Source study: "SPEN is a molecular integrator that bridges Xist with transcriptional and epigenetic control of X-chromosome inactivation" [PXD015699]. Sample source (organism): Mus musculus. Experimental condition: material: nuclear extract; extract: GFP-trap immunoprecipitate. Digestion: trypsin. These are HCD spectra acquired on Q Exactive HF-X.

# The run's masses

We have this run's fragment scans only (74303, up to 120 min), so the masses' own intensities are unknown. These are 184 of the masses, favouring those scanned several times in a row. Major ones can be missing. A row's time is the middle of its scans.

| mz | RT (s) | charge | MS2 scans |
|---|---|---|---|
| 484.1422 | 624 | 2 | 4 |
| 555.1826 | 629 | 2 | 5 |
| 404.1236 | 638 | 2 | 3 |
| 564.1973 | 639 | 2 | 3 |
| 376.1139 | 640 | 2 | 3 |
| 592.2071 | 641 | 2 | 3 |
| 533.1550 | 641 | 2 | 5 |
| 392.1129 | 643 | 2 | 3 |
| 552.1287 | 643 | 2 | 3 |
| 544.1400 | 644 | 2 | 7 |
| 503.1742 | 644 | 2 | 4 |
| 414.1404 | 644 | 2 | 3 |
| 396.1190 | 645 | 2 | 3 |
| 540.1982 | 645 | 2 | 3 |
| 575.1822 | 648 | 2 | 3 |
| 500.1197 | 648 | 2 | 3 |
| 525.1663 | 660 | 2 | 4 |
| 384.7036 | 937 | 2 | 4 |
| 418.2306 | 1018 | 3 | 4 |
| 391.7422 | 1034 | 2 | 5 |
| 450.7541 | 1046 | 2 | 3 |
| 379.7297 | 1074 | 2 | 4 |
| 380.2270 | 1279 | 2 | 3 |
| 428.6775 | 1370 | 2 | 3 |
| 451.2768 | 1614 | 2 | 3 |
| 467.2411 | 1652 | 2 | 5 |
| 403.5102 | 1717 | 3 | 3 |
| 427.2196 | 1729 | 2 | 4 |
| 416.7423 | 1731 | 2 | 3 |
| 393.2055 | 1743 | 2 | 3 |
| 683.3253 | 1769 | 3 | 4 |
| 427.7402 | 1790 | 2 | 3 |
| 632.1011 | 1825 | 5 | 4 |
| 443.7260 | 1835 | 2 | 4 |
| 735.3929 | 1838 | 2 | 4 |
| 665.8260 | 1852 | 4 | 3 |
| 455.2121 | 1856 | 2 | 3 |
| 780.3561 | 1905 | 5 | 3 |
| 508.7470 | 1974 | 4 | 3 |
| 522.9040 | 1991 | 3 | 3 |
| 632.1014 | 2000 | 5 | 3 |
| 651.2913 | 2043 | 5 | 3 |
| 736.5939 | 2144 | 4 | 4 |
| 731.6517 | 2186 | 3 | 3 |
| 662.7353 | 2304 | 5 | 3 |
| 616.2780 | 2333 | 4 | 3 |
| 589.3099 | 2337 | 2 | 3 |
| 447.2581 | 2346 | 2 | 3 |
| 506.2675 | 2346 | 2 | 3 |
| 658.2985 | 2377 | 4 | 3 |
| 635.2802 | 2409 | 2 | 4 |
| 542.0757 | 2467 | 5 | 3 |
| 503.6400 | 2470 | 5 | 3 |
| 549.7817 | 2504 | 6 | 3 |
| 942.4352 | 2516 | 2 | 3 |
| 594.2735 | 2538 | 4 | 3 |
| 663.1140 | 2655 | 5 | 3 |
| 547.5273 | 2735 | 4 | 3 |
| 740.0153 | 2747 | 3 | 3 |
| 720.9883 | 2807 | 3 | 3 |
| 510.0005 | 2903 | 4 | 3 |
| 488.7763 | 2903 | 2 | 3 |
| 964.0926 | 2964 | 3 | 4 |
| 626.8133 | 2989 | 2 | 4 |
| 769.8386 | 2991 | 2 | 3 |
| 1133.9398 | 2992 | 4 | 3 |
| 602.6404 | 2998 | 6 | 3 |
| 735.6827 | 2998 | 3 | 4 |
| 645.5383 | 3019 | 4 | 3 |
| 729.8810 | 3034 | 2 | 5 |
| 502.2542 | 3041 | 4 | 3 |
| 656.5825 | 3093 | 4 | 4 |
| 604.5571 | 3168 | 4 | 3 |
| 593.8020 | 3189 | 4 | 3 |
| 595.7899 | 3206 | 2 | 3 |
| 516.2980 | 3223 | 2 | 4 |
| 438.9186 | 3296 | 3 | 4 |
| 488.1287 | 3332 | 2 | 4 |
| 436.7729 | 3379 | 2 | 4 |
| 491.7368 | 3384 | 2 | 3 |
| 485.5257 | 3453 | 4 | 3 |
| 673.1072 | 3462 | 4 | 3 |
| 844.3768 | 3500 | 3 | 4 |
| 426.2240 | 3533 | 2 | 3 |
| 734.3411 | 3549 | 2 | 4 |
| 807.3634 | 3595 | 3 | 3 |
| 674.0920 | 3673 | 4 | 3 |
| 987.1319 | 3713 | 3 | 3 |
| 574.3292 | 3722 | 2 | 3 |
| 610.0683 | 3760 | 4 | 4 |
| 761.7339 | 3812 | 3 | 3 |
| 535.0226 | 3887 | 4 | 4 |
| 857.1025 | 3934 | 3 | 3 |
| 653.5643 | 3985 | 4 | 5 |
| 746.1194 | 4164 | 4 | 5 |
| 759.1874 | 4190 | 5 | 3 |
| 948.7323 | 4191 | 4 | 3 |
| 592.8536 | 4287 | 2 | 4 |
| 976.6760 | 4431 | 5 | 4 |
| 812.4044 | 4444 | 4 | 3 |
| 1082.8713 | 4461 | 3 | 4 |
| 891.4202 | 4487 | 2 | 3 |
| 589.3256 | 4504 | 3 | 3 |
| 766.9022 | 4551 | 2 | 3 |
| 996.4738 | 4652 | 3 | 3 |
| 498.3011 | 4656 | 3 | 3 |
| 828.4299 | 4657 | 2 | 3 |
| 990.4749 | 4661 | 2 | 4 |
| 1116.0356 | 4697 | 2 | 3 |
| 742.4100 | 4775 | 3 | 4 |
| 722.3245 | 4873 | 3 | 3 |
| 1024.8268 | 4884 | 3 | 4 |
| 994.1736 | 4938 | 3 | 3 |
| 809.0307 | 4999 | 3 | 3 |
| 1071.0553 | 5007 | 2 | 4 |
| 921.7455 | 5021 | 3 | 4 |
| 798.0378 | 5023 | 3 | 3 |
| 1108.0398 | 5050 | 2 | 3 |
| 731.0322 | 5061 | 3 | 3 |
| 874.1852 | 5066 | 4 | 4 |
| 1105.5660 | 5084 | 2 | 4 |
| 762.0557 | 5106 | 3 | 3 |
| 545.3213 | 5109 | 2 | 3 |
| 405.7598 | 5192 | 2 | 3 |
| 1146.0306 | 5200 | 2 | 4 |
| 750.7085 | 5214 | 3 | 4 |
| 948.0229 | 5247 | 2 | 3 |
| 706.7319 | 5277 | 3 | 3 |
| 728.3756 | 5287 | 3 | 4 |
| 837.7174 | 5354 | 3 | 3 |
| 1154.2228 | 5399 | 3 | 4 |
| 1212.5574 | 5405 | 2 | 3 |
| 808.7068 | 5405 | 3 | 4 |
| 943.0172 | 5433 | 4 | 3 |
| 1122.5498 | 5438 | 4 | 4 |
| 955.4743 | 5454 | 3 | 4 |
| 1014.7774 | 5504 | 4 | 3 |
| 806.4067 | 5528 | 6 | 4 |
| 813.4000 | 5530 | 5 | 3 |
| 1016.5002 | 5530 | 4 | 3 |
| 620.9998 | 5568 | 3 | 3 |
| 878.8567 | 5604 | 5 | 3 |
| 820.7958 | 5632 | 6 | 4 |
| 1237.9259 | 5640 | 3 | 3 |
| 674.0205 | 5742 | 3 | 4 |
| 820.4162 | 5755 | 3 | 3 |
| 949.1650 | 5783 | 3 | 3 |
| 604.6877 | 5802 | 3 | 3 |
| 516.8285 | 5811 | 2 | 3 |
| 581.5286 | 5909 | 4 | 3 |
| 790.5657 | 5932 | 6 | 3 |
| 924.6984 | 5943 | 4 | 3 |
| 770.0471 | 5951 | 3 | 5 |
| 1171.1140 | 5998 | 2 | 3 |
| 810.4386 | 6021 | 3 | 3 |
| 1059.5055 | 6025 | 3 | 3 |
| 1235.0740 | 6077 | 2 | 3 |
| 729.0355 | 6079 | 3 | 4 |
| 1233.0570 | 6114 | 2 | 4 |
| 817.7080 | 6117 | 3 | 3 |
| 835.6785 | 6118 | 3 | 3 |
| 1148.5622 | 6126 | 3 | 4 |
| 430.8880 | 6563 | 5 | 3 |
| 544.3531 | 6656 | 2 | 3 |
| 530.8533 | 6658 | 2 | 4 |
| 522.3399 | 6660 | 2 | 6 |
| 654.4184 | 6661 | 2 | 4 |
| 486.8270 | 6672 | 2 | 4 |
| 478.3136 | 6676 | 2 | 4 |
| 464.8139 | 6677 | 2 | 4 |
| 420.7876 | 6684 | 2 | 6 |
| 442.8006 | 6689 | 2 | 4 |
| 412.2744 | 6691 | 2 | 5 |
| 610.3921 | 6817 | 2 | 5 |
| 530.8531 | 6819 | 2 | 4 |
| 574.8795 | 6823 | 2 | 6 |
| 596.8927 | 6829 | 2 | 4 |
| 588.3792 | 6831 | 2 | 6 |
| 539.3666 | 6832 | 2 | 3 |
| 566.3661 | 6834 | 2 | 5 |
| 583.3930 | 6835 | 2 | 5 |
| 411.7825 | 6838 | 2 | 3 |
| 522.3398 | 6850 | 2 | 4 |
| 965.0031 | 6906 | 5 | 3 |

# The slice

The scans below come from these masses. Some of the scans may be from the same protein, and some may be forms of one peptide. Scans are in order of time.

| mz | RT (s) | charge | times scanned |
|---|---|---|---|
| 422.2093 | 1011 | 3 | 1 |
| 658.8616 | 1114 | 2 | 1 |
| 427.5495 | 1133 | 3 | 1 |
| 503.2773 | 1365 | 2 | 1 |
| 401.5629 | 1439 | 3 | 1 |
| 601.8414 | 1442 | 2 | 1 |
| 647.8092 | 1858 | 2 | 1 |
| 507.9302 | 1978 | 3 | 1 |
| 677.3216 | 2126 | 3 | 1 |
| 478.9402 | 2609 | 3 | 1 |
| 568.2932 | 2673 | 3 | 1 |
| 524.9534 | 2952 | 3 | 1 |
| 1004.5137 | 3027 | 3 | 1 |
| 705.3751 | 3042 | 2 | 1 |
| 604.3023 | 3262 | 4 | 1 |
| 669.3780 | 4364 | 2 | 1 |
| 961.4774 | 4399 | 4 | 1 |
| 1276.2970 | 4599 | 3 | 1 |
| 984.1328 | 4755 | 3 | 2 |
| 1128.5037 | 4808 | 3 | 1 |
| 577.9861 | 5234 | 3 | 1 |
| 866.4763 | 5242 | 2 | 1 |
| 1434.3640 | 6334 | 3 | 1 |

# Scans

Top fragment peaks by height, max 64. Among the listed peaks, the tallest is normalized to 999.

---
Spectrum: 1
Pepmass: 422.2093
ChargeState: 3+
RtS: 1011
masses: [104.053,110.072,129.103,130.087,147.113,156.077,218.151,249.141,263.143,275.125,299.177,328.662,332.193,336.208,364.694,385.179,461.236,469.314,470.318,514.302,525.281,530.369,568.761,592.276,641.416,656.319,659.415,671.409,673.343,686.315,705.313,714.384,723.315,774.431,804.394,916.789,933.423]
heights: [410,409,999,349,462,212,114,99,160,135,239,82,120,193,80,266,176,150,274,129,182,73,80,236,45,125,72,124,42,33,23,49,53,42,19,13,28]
Interpreted peaks:
y1 147.113
y2 218.151
y3 332.193
y4 461.236
y5 592.276
y6 723.315
y9^2 568.761
b5 673.343
b6 804.394
b7 933.423
y1-H2O 129.103
y1-NH3 130.087
y6-H2O 705.313
b4-NH3 525.281
b4-NH3^2 263.143
b5-NH3 656.319
b5-NH3^2 328.662
immonium M 104.053
Candidate: KRQEMMENAK
Match confidence: near certain, 99%
From: Pre-mRNA-splicing factor CWC25 homolog (Cwc25, Q9DBF7)

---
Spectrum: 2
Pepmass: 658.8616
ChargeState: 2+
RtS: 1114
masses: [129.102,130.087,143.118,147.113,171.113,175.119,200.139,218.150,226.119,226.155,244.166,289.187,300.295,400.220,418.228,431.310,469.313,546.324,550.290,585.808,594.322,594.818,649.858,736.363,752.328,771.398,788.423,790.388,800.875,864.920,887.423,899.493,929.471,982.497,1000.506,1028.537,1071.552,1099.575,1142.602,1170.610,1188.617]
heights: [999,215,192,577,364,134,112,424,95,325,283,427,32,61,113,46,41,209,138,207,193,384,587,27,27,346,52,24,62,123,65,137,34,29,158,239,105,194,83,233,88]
Interpreted peaks:
y1 147.113
y2 218.150
y3 289.187
y4 418.228
y5 546.324
y7 790.388
b2 171.113
b7 771.398
b8 899.493
b9 1028.537
b10 1099.575
b10^2 550.290
b11 1170.610
b11^2 585.808
y1-H2O 129.102
y1-NH3 130.087
y2-H2O 200.139
y4-H2O 400.220
y8-NH3 929.471
a2 143.118
parent-H2O^2 649.858
Candidate: VALSREDKEAAK
Match confidence: near certain, 99%
From: Multiple myeloma tumor-associated protein 2 homolog (Mmtag2, Q99LX5)

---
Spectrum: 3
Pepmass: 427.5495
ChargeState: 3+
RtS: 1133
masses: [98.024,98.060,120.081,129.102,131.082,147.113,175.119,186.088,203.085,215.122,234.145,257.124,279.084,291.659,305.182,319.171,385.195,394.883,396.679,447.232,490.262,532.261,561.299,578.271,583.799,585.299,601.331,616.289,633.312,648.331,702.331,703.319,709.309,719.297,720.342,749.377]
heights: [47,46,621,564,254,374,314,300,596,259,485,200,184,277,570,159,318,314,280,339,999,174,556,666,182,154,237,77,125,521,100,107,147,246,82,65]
Interpreted peaks:
y1 147.113
y2 234.145
y3 305.182
y5 490.262
y6 561.299
y7 648.331
y8 749.377
y11^2 583.799
b3 385.195
b4 532.261
b5 633.312
b6 720.342
y1-H2O 129.102
b5-NH3 616.289
b6-H2O 702.331
b6-NH3 703.319
internal GQ 186.088
internal AGQ 257.124
immonium F 120.081
Candidate: NNRFTSAGQASK
Match confidence: near certain, 99%
From: Heterogeneous nuclear ribonucleoprotein L-like (Hnrnpll, Q921F4)

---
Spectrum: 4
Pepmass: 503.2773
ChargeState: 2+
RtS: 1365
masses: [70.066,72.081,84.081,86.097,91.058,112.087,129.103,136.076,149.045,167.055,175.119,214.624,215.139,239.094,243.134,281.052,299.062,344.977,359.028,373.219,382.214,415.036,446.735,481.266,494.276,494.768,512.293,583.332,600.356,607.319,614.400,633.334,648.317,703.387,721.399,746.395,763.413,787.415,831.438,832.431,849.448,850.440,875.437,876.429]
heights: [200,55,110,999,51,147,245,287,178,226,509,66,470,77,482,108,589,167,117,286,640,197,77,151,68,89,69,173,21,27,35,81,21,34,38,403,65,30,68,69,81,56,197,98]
Interpreted peaks:
y1 175.119
y3 373.219
y5 600.356
y6^2 382.214
y7^2 446.735
b2 243.134
b5 633.334
b7 831.438
y4-NH3 512.293
y5-NH3 583.332
y6-NH3 746.395
y7-NH3 875.437
a2 215.139
parent-H2O^2 494.276
parent-NH3^2 494.768
immonium P 70.066
immonium L/I 86.097
immonium R-NH3 112.087
immonium Y 136.076
Candidate: IEYARPTR
Match confidence: near certain, 99%
From: Heterogeneous nuclear ribonucleoprotein L-like (Hnrnpll, Q921F4)

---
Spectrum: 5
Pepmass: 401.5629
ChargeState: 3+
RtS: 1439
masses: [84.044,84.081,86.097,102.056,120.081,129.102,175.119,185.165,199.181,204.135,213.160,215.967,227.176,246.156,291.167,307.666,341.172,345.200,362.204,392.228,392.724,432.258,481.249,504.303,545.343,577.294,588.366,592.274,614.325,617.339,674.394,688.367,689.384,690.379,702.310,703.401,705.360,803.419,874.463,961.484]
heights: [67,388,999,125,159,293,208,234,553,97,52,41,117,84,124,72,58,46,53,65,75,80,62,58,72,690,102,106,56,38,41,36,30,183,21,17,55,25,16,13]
Interpreted peaks:
y3 432.258
y4 545.343
y5 674.394
y6 803.419
y7 874.463
y8 961.484
y8^2 481.249
y1-H2O 129.102
immonium E-H2O 84.044
immonium K-NH3 84.081
immonium L/I 86.097
immonium E 102.056
Candidate: KLSAEELERK
Match confidence: near certain, 99%
From: Pre-mRNA-splicing factor CWC25 homolog (Cwc25, Q9DBF7)
Likely co-fragmented peptide: LLGSAASGK/2 at m/z 402.23, with y2 204.135, b2 227.176, y3 291.167, y4 362.204, y7 577.294, y8 690.379

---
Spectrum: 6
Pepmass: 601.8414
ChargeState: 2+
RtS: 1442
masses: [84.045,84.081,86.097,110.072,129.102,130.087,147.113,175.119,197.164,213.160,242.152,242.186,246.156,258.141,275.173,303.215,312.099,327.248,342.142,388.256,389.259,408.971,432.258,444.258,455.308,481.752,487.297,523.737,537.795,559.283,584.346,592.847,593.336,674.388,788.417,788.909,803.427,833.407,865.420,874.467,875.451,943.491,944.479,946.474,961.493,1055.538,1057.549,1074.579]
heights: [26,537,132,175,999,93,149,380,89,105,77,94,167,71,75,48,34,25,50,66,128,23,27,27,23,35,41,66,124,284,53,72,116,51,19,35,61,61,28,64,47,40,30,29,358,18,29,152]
Same neutral mass as scan 5, at another charge and at about the same time. Recurring here: scan 5's y3, y5, y6, y7 and y8.
Interpreted peaks:
y1 147.113
y2 303.215
y3 432.258
y5 674.388
y6 803.427
y7 874.467
y8 961.493
y9 1074.579
y9^2 537.795
b2 242.186
y1-H2O 129.102
y1-NH3 130.087
y8-H2O 943.491
y8-NH3 944.479
y9-NH3 1057.549
parent-NH3^2 593.336
immonium E-H2O 84.045
immonium K-NH3 84.081
immonium L/I 86.097
Candidate: KLSAEELERK
Match confidence: near certain, 99%
From: Pre-mRNA-splicing factor CWC25 homolog (Cwc25, Q9DBF7)

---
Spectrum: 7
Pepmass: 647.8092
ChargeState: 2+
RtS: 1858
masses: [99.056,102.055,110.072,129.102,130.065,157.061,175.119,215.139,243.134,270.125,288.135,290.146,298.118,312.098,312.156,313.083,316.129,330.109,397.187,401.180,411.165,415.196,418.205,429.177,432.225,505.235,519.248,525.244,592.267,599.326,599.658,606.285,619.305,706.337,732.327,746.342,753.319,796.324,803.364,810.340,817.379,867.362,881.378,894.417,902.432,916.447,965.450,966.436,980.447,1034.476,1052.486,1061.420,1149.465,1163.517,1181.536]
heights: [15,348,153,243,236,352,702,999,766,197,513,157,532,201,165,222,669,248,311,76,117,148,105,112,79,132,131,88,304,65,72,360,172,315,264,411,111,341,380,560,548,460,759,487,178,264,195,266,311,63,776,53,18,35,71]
Interpreted peaks:
y1 175.119
y2 290.146
y5 619.305
y6 706.337
y8 894.417
y9 965.450
y10 1052.486
y11 1181.536
b2 243.134
y3-H2O 401.180
y10-H2O 1034.476
y11-H2O 1163.517
b3-H2O 312.156
a2 215.139
immonium E 102.055
Candidate: LESASTSSLEDR
Match confidence: near certain, 99%
From: Pre-mRNA-splicing factor CWC25 homolog (Cwc25, Q9DBF7)

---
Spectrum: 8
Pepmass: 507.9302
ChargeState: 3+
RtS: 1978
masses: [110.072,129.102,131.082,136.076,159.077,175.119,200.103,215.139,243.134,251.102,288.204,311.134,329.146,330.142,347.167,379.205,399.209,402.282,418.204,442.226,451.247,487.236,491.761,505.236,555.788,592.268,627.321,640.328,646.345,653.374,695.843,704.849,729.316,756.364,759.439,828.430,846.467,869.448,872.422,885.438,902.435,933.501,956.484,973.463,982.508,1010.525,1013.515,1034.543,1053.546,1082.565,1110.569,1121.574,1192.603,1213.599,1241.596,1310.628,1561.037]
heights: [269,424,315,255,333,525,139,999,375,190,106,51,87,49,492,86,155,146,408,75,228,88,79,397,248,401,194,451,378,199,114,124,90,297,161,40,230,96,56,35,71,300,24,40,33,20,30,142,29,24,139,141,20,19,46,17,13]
Compared with scan 7, the neutral mass is about 227.16 Da heavier. Recurring here: scan 7's b2. Moved by the same mass: that scan's y1 to 402.282 (y3 here), y5 to 846.467 (y7 here), y6 to 933.501 (y8 here), y8 to 1121.574 (y10 here), y9 to 1192.603 (y11 here).
Interpreted peaks:
y3 402.282
y5 646.345
y6 759.439
y7 846.467
y8 933.501
y9 1034.543
y10 1121.574
y11 1192.603
y12^2 640.328
y13^2 704.849
b2 243.134
y1-H2O 129.102
y13-H2O^2 695.843
a2 215.139
Candidate: LESASTSSLEDRVK
Match confidence: near certain, 99%
From: Pre-mRNA-splicing factor CWC25 homolog (Cwc25, Q9DBF7)

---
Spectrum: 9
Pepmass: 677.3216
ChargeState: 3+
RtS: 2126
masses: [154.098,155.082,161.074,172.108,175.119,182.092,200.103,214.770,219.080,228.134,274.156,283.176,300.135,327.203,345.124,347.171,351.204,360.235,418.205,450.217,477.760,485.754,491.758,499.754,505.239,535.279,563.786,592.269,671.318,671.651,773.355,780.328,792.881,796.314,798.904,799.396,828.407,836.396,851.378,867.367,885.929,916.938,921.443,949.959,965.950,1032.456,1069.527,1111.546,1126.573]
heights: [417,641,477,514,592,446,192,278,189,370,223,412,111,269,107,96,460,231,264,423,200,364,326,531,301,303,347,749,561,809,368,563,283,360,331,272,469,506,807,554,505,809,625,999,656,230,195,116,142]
Interpreted peaks: none
Candidate: unknown

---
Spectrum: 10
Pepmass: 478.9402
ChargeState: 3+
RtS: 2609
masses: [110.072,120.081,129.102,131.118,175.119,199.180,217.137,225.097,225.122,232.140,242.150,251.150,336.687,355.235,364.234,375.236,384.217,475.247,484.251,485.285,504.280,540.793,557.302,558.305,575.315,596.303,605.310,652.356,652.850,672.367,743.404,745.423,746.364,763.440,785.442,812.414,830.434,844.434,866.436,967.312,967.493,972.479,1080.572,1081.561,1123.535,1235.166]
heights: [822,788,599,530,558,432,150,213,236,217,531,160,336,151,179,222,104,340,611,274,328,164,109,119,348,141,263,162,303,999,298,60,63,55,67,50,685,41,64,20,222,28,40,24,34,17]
Interpreted peaks:
y1 175.119
y3 375.236
y4 504.280
y5 575.315
y6 672.367
y6^2 336.687
y7 743.404
y8 830.434
y9 967.493
y9^2 484.251
y10 1080.572
y10^2 540.793
b2 242.150
b3 355.235
b7 763.440
y5-H2O 557.302
y9-H2O^2 475.247
y12-H2O^2 652.356
y12-NH3^2 652.850
b2-NH3 225.122
internal HS 225.097
internal IH 251.150
internal LIH 364.234
immonium H 110.072
Candidate: LQLIHSAPAESLR
Match confidence: near certain, 99%
From: Fanconi-associated nuclease 1 (Fan1, Q69ZT1)

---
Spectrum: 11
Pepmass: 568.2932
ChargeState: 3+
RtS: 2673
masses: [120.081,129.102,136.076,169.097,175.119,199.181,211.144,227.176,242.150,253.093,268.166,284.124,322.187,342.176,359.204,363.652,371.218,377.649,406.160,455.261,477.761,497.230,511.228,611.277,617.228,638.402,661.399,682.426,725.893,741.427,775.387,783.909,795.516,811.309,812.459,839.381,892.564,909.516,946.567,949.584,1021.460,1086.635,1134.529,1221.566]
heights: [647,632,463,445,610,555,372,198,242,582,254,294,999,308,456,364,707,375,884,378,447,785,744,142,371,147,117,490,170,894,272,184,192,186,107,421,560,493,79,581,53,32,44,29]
Interpreted peaks:
y1 175.119
y3 359.204
y6 682.426
y7 795.516
y8 892.564
y9 949.584
y10 1086.635
y14^2 725.893
b2 253.093
b6 617.228
b7^2 377.649
b8 811.309
b8^2 406.160
b10^2 511.228
b11 1134.529
y3-NH3 342.176
y4-NH3 455.261
internal LL-CO 199.181
internal PL 211.144
internal LL 227.176
internal GPL 268.166
immonium Y 136.076
Candidate: HDGYGSHGPLLPLPSR
Match confidence: near certain, 99%
From: Heterogeneous nuclear ribonucleoprotein L-like (Hnrnpll, Q921F4)

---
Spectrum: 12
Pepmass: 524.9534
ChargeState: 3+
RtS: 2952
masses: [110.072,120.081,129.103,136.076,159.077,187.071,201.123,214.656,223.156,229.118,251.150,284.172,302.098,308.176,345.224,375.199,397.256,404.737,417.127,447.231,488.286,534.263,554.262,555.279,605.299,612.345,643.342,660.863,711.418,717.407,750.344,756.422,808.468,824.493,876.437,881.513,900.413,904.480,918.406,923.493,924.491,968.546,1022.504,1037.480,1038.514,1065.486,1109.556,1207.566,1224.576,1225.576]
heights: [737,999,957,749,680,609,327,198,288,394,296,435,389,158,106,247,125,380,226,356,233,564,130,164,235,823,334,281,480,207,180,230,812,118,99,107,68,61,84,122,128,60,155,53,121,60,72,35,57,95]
Interpreted peaks:
y5 447.231
y6 534.263
y7 605.299
b7 711.418
b8 824.493
b9 881.513
b10 968.546
a2 129.103
Candidate: GVDRLLGLGSASGSAGR
Match confidence: very likely, 90%
From: Multiple myeloma tumor-associated protein 2 homolog (Mmtag2, Q99LX5)
Likely co-fragmented peptide: VDKQTALLDADDPVSQLHK/4 at m/z 524.03, with y2 284.172, y3 397.256, y5 612.345, b6 643.342, b7 756.422, y7 808.468, y8 923.493, y9 1038.514, y10 1109.556, y11 1224.576

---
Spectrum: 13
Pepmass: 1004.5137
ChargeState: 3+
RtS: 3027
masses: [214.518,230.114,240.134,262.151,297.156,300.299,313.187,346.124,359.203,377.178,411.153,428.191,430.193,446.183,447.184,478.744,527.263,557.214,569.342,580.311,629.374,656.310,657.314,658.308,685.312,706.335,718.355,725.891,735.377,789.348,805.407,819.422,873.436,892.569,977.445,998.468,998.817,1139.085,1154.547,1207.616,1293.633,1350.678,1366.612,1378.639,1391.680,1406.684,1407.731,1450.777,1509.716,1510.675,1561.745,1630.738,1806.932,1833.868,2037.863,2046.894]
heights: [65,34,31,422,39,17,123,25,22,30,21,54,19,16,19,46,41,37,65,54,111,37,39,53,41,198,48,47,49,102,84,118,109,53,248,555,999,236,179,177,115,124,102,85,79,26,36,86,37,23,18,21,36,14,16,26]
Compared with scan 11, the neutral mass is about 1308.66 Da heavier. The peaks in common include that scan's y3, y8 and y14^2. Moved by the same mass: that scan's b2 to 1561.745 (b14 here).
Interpreted peaks:
y2 262.151
y3 359.203
y5 569.342
y8 892.569
y14 1450.777
y14^2 725.891
y21^2 1139.085
y22^2 1207.616
y24^2 1293.633
b3 313.187
b7 735.377
b14 1561.745
b6-H2O 580.311
b7-NH3 718.355
Candidate: QAILGDHPSSFRHDGYGSHGPLLPLPSR
Match confidence: very likely, 90%
From: Heterogeneous nuclear ribonucleoprotein L-like (Hnrnpll, Q921F4)

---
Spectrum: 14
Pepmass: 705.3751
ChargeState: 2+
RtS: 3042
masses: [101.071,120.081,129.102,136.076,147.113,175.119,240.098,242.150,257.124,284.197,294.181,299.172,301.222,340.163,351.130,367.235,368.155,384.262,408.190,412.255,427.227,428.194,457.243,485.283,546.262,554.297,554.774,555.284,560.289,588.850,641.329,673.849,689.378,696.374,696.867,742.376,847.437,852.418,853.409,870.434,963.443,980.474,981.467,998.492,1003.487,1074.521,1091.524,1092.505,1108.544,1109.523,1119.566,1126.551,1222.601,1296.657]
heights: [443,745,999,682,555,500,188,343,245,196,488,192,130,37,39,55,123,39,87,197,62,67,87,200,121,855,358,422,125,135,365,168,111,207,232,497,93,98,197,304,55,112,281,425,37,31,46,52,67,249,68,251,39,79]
Interpreted peaks:
y1 147.113
y2 294.181
y3 457.243
y4 554.297
y5 641.329
y6 742.376
y7 870.434
y8 998.492
y9 1126.551
y11 1296.657
b3 284.197
b4 412.255
y1-H2O 129.102
y7-H2O 852.418
y7-NH3 853.409
y8-H2O 980.474
y8-NH3 981.467
y9-H2O 1108.544
y9-NH3 1109.523
y9-H2O^2 554.774
y10-NH3 1222.601
a4 384.262
parent-H2O^2 696.374
parent-NH3^2 696.867
internal IQ 242.150
internal QQ 257.124
internal GIQ 299.172
internal PYF 408.190
internal GIQQ 427.227
immonium Q 101.071
immonium F 120.081
immonium Y 136.076
Candidate: LGIQQQTSPYFK
Match confidence: near certain, 99%
From: Fanconi-associated nuclease 1 (Fan1, Q69ZT1)

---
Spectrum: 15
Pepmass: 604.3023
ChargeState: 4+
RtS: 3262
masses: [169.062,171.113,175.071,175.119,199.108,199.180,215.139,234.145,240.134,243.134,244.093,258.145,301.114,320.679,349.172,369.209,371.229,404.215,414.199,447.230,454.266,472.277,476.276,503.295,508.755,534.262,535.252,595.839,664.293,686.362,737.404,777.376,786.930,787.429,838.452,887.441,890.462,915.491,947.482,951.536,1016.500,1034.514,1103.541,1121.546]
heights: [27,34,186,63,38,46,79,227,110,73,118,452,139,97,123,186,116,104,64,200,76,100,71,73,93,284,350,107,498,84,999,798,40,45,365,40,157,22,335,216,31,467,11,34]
Interpreted peaks:
y1 175.119
y5 447.230
y6 534.262
y17^2 786.930
y19^2 915.491
b3 244.093
b2-H2O 169.062
y17^2 13C 787.429
Candidate: EGGDPEEKGVDRLLGLGSASGSAGR
Match confidence: very likely, 90%
From: Multiple myeloma tumor-associated protein 2 homolog (Mmtag2, Q99LX5)
Likely co-fragmented peptide: SSSGLLEWDSK/2 at m/z 604.79, with b2 175.071, y2 234.145, y3 349.172, y4 535.252, y5 664.293, y6 777.376, y7 890.462, y8 947.482, y9 1034.514, y10 1121.546

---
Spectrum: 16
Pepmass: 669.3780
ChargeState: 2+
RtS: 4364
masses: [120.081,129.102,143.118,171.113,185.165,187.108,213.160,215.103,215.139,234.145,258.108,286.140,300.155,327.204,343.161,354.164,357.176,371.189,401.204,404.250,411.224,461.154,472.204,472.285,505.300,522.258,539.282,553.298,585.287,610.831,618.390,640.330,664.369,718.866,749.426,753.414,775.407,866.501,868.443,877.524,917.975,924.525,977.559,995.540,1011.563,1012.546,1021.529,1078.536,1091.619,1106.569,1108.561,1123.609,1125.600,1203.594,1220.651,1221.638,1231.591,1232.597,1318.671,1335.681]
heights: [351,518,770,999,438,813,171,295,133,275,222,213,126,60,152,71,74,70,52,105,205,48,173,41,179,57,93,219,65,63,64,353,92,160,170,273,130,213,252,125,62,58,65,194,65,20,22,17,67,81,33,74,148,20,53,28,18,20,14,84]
Interpreted peaks:
y6 664.369
y8 924.525
y9 1011.563
y10 1125.600
b2 213.160
b3 327.204
y1-H2O 129.102
a2 185.165
immonium F 120.081
Candidate: LVNSFLTTAMLK
Match confidence: very likely, 90%
From: KAT8 regulatory NSL complex subunit 1 (Kansl1, Q80TG1)
Likely co-fragmented peptide: DVQELLTQYTK/2 at m/z 669.35, with b2 215.103, b3 343.161, y3 411.224, b4 472.204, y4 539.282, b5 585.287, y5 640.330, y6 753.414, y7 866.501, y8 995.540, y9 1123.609

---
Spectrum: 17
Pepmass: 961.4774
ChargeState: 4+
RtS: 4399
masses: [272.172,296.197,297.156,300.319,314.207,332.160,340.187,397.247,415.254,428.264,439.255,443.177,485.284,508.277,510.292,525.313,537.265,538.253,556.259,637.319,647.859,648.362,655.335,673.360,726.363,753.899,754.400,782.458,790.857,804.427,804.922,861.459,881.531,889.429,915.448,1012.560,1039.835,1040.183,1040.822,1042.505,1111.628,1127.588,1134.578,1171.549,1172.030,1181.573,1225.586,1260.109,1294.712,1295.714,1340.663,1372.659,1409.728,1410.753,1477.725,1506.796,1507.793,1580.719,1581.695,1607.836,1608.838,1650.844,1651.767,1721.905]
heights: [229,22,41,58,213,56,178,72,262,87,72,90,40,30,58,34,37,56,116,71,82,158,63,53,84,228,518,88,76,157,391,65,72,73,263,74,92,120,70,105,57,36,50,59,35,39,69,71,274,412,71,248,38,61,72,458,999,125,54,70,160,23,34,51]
Interpreted peaks:
y4 525.313
y7 782.458
y8 881.531
y9 1012.560
y10 1111.628
y25^2 1260.109
y27^2 1372.659
y27^3 915.448
y29^2 1477.725
y30^3 1039.835
b4 443.177
b5 556.259
b6 655.335
b7 726.363
b8 889.429
y16-H2O 1607.836
y16-NH3 1608.838
y16-H2O^2 804.427
y16-NH3^2 804.922
y18-H2O 1721.905
y18-H2O^2 861.459
y27-CH4SO^2 1340.663
b5-H2O 538.253
b6-H2O 637.319
internal PQA 297.156
internal AYP 332.160
internal PEL 340.187
internal PELV 439.255
internal PELVA 510.292
Candidate: DTPELVAYPLPQASSSYM(ox)HGGSPSGSVVMVSGLHQLK
Match confidence: very likely, 90%
From: Heterogeneous nuclear ribonucleoprotein L-like (Hnrnpll, Q921F4)
Likely co-fragmented peptide: TVITPDPNLSIDQVGVPR/2 at m/z 961.02, with y2 272.172, b3 314.207, b4 415.254, y4 428.264, y12 1294.712, y13 1409.728, y14 1506.796

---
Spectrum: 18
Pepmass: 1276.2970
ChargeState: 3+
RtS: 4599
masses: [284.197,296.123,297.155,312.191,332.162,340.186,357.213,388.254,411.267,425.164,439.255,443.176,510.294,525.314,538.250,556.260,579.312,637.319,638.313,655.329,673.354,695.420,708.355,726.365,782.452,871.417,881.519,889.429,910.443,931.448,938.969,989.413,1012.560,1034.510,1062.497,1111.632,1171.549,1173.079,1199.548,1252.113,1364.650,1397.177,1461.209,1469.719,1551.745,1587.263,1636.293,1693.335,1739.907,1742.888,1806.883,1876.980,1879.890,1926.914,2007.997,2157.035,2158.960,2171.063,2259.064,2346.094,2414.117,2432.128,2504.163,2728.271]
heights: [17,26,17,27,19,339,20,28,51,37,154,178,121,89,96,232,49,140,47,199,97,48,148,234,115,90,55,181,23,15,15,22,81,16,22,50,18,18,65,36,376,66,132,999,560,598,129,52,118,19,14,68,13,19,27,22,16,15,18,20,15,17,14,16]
Against scan 17, the neutral mass is about 16.01 Da lighter. The peaks in common include scan 17's b6, b7, b8, y4, y7, y8, y9 and y10. Moved by the same mass, divided by the ion's charge: scan 17's y25^2 to 1252.113, y27^2 to 1364.650, y29^2 to 1469.719.
Interpreted peaks:
y3 388.254
y4 525.314
y6 695.420
y7 782.452
y8 881.519
y9 1012.560
y10 1111.632
y18 1739.907
y19 1876.980
y20 2007.997
y21 2171.063
y23^2 1173.079
y24 2432.128
y25^2 1252.113
y27 2728.271
y27^2 1364.650
y29^2 1469.719
y32^2 1636.293
b4 443.176
b5 556.260
b6 655.329
b7 726.365
b8 889.429
y24-H2O 2414.117
y29-NH3^2 1461.209
b3-H2O 296.123
b4-H2O 425.164
b5-H2O 538.250
b6-H2O 637.319
b7-H2O 708.355
b8-H2O 871.417
b15-H2O 1551.745
internal LVA 284.197
internal PQA 297.155
internal AYP 332.162
internal PEL 340.186
internal VSGL 357.213
internal PELV 439.255
internal PELVA 510.294
internal PELVAY 673.354
Candidate: DTPELVAYPLPQASSSYMHGGSPSGSVVMVSGLHQLK
Match confidence: near certain, 99%
From: Heterogeneous nuclear ribonucleoprotein L-like (Hnrnpll, Q921F4)

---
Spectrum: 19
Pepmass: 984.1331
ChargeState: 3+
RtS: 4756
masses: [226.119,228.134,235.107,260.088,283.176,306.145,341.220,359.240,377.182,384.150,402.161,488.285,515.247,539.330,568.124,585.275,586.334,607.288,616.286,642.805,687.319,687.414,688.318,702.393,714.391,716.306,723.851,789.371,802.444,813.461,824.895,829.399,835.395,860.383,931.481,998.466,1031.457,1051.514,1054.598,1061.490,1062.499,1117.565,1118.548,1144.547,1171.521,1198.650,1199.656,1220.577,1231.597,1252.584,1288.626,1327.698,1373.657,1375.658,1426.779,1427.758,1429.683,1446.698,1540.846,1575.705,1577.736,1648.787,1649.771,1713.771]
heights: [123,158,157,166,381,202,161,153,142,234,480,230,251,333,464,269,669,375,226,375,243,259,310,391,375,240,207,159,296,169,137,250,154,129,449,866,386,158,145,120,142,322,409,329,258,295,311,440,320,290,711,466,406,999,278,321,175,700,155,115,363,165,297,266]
Interpreted peaks:
y3 359.240
y4 488.285
y6 687.414
y7 802.444
y8 931.481
y9 1117.565
y11 1288.626
y12 1375.658
y13 1446.698
y13^2 723.851
y14 1577.736
y14^2 789.371
y15 1648.787
y15^2 824.895
y20^2 1061.490
b2 235.107
b3 306.145
b4 377.182
b6 585.275
b7 716.306
b8 829.399
b10 1031.457
b11 1144.547
b12 1231.597
b12^2 616.286
b14 1373.657
b14^2 687.319
b16 1575.705
b18^2 860.383
y13-NH3 1429.683
b12-H2O^2 607.288
b13-H2O^2 642.805
a7 688.318
Candidate: YAAAAHMLSDISAAMASGNWEDAKELAR
Match confidence: near certain, 99%
From: Fanconi-associated nuclease 1 (Fan1, Q69ZT1)

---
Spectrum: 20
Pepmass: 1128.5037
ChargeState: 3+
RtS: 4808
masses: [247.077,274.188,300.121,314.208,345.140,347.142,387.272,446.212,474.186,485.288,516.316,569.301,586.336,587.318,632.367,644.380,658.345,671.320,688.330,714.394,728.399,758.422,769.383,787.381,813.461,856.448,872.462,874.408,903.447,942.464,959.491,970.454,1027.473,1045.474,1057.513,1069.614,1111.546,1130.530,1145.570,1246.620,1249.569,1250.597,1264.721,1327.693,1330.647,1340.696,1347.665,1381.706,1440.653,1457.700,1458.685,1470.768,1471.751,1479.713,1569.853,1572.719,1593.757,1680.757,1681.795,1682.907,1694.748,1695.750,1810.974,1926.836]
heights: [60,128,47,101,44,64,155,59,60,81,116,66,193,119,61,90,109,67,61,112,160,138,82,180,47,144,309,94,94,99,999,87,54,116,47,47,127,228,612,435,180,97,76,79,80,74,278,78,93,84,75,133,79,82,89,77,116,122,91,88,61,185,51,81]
Interpreted peaks:
y2 274.188
y3 387.272
y4 516.316
y5 644.380
y6 758.422
y7 872.462
y8 959.491
y9 1145.570
y10 1246.620
y11 1347.665
y13 1593.757
y14 1680.757
y16 1926.836
b3 314.208
b7 658.345
b8 787.381
b9 874.408
b11 1045.474
b15 1457.700
b16 1572.719
y8-NH3 942.464
y11-NH3 1330.647
b6-H2O 569.301
b8-H2O 769.383
b10-H2O 970.454
b11-H2O 1027.473
b15-NH3 1440.653
internal DM 247.077
internal SGEA 345.140
Candidate: TLVSGEAESNGPTDVDMSDMTTWSNNQELVR
Match confidence: near certain, 99%
From: Fanconi-associated nuclease 1 (Fan1, Q69ZT1)

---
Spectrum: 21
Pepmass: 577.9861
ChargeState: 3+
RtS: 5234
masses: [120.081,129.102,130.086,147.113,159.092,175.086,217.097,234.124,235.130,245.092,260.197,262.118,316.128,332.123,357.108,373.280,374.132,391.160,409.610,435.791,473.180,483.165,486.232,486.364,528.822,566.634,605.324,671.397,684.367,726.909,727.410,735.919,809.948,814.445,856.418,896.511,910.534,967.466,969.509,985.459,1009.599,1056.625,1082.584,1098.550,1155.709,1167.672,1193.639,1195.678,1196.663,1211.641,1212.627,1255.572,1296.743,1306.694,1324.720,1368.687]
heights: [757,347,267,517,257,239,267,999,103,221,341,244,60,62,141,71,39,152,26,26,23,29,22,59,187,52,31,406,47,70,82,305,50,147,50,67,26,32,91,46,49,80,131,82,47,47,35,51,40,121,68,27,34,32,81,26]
Interpreted peaks:
y1 147.113
y2 260.197
y3 373.280
y4 486.364
y7^2 435.791
y9^2 528.822
y10 1155.709
y11^2 671.397
y12^2 735.919
b2 262.118
b3 391.160
y1-H2O 129.102
y1-NH3 130.086
y12-H2O^2 726.909
y12-NH3^2 727.410
b2-NH3 245.092
b3-NH3 374.132
a2 234.124
internal EW 316.128
internal EWVA 486.232
immonium F 120.081
immonium W 159.092
Candidate: NFEWVADRVELLLK
Match confidence: near certain, 99%
From: Bifunctional phosphoribosylaminoimidazole carboxylase/phosphoribosylaminoimidazole succinocarboxamide synthetase (Paics, Q9DCL9)

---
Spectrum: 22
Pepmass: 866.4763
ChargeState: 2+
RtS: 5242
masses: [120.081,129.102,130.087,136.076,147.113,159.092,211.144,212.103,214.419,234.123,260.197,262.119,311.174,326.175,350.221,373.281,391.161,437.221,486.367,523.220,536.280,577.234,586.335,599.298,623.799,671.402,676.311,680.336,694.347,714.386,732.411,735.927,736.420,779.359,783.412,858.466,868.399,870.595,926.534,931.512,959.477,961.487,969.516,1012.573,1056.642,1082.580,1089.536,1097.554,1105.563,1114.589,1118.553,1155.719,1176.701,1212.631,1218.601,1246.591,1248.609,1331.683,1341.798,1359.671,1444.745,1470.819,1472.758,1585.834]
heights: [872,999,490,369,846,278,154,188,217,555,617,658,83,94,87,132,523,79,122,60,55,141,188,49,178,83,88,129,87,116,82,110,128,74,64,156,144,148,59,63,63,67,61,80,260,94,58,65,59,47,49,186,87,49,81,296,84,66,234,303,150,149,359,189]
The same neutral mass as scan 21, at another charge and at about the same time. The peaks in common include scan 21's b3, y1, y2, y3, y4, y10, y11^2 and y12^2.
Interpreted peaks:
y1 147.113
y2 260.197
y3 373.281
y4 486.367
y9 1056.642
y10 1155.719
y11 1341.798
y11^2 671.402
y12 1470.819
y12^2 735.927
b2 262.119
b3 391.161
b4 577.234
b5 676.311
b10 1246.591
b10^2 623.799
b11 1359.671
b11^2 680.336
b12 1472.758
b13 1585.834
y1-H2O 129.102
y1-NH3 130.087
a2 234.123
a11 1331.683
immonium F 120.081
immonium W 159.092
Candidate: NFEWVADRVELLLK
Match confidence: near certain, 99%
From: Bifunctional phosphoribosylaminoimidazole carboxylase/phosphoribosylaminoimidazole succinocarboxamide synthetase (Paics, Q9DCL9)

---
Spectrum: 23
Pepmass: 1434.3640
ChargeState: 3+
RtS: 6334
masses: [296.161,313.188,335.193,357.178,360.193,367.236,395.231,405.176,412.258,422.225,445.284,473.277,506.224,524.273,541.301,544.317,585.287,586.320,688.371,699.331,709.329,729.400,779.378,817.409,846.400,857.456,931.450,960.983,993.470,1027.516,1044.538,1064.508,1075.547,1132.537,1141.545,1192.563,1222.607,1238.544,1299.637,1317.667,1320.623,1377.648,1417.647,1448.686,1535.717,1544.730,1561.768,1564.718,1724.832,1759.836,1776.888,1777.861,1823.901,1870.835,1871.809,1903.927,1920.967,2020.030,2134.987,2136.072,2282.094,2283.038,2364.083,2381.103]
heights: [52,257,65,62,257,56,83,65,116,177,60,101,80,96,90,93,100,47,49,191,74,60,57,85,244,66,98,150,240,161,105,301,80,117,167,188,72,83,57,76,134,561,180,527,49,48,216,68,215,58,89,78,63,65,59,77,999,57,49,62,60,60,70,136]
Interpreted peaks:
y3 335.193
y4 422.225
y5 585.287
y6 699.331
y7 846.400
y8 993.470
y9 1064.508
y10 1192.563
y11 1320.623
y12 1377.648
y13 1448.686
y14 1561.768
y15 1724.832
y16 1823.901
y17 1920.967
y17^2 960.983
y18 2020.030
b3 313.188
b4 412.258
b5 541.301
b6 688.371
b7 817.409
b8 931.450
b9 1044.538
b21 2282.094
b21^2 1141.545
y14-NH3 1544.730
y17-NH3 1903.927
b3-NH3 296.161
b4-NH3 395.231
b5-NH3 524.273
b9-NH3 1027.516
b12-H2O 1299.637
b14-NH3^2 779.378
b16-NH3 1759.836
b21-H2O^2 1132.537
internal ENI 357.178
internal PVY 360.193
internal FAAD 405.176
internal PVYI 473.277
internal PVYIA 544.317
Candidate: QALVEFENIDSAKECVTFAADVPVYIAGQQAFFNYSTSK
Match confidence: near certain, 99%
From: Heterogeneous nuclear ribonucleoprotein L-like (Hnrnpll, Q921F4)

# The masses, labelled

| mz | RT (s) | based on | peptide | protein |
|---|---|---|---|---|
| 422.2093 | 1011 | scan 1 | KRQEMMENAK | Cwc25 |
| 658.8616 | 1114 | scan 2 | VALSREDKEAAK | Mmtag2 |
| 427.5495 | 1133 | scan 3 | NNRFTSAGQASK | Hnrnpll |
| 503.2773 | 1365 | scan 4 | IEYARPTR | Hnrnpll |
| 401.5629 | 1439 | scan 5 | KLSAEELERK | Cwc25 |
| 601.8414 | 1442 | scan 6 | KLSAEELERK | Cwc25 |
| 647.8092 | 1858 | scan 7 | LESASTSSLEDR | Cwc25 |
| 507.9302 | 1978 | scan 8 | LESASTSSLEDRVK | Cwc25 |
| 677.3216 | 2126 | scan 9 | unknown | - |
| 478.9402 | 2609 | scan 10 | LQLIHSAPAESLR | Fan1 |
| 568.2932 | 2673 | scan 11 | HDGYGSHGPLLPLPSR | Hnrnpll |
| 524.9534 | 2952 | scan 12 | GVDRLLGLGSASGSAGR | Mmtag2 |
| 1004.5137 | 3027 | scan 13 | QAILGDHPSSFRHDGYGSHGPLLPLPSR | Hnrnpll |
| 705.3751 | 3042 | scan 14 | LGIQQQTSPYFK | Fan1 |
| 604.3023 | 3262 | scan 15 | EGGDPEEKGVDRLLGLGSASGSAGR | Mmtag2 |
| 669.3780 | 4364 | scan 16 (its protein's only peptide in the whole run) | LVNSFLTTAMLK | Kansl1 (rests on one peptide) |
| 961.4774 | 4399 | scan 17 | DTPELVAYPLPQASSSYM(ox)HGGSPSGSVVMVSGLHQLK | Hnrnpll |
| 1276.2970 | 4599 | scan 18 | DTPELVAYPLPQASSSYMHGGSPSGSVVMVSGLHQLK | Hnrnpll |
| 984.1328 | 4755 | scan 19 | YAAAAHMLSDISAAMASGNWEDAKELAR | Fan1 |
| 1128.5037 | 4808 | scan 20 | TLVSGEAESNGPTDVDMSDMTTWSNNQELVR | Fan1 |
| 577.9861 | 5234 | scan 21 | NFEWVADRVELLLK | Paics |
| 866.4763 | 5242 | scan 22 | NFEWVADRVELLLK | Paics |
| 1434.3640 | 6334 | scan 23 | QALVEFENIDSAKECVTFAADVPVYIAGQQAFFNYSTSK | Hnrnpll |

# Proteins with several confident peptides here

- Scans 1, 5, 6, 7 and 8: 4 peptides of Pre-mRNA-splicing factor CWC25 homolog (Cwc25, Q9DBF7). These scans cover residues 326-344 and 383-396 of its 416 residues.
- Scans 2, 12 and 15: 3 peptides of Multiple myeloma tumor-associated protein 2 homolog (Mmtag2, Q99LX5). These scans cover residues 106-142 of its 260 residues.
- Scans 3, 4, 11, 13, 17, 18 and 23: 6 peptides of Heterogeneous nuclear ribonucleoprotein L-like (Hnrnpll, Q921F4). These scans cover residues 162-200, 288-295, 325-352, 359-395 and 484-495 of its 591 residues.
- Scans 10, 14, 19 and 20: 4 peptides of Fanconi-associated nuclease 1 (Fan1, Q69ZT1). These scans cover residues 121-132, 316-346, 608-635 and 890-902 of its 1020 residues.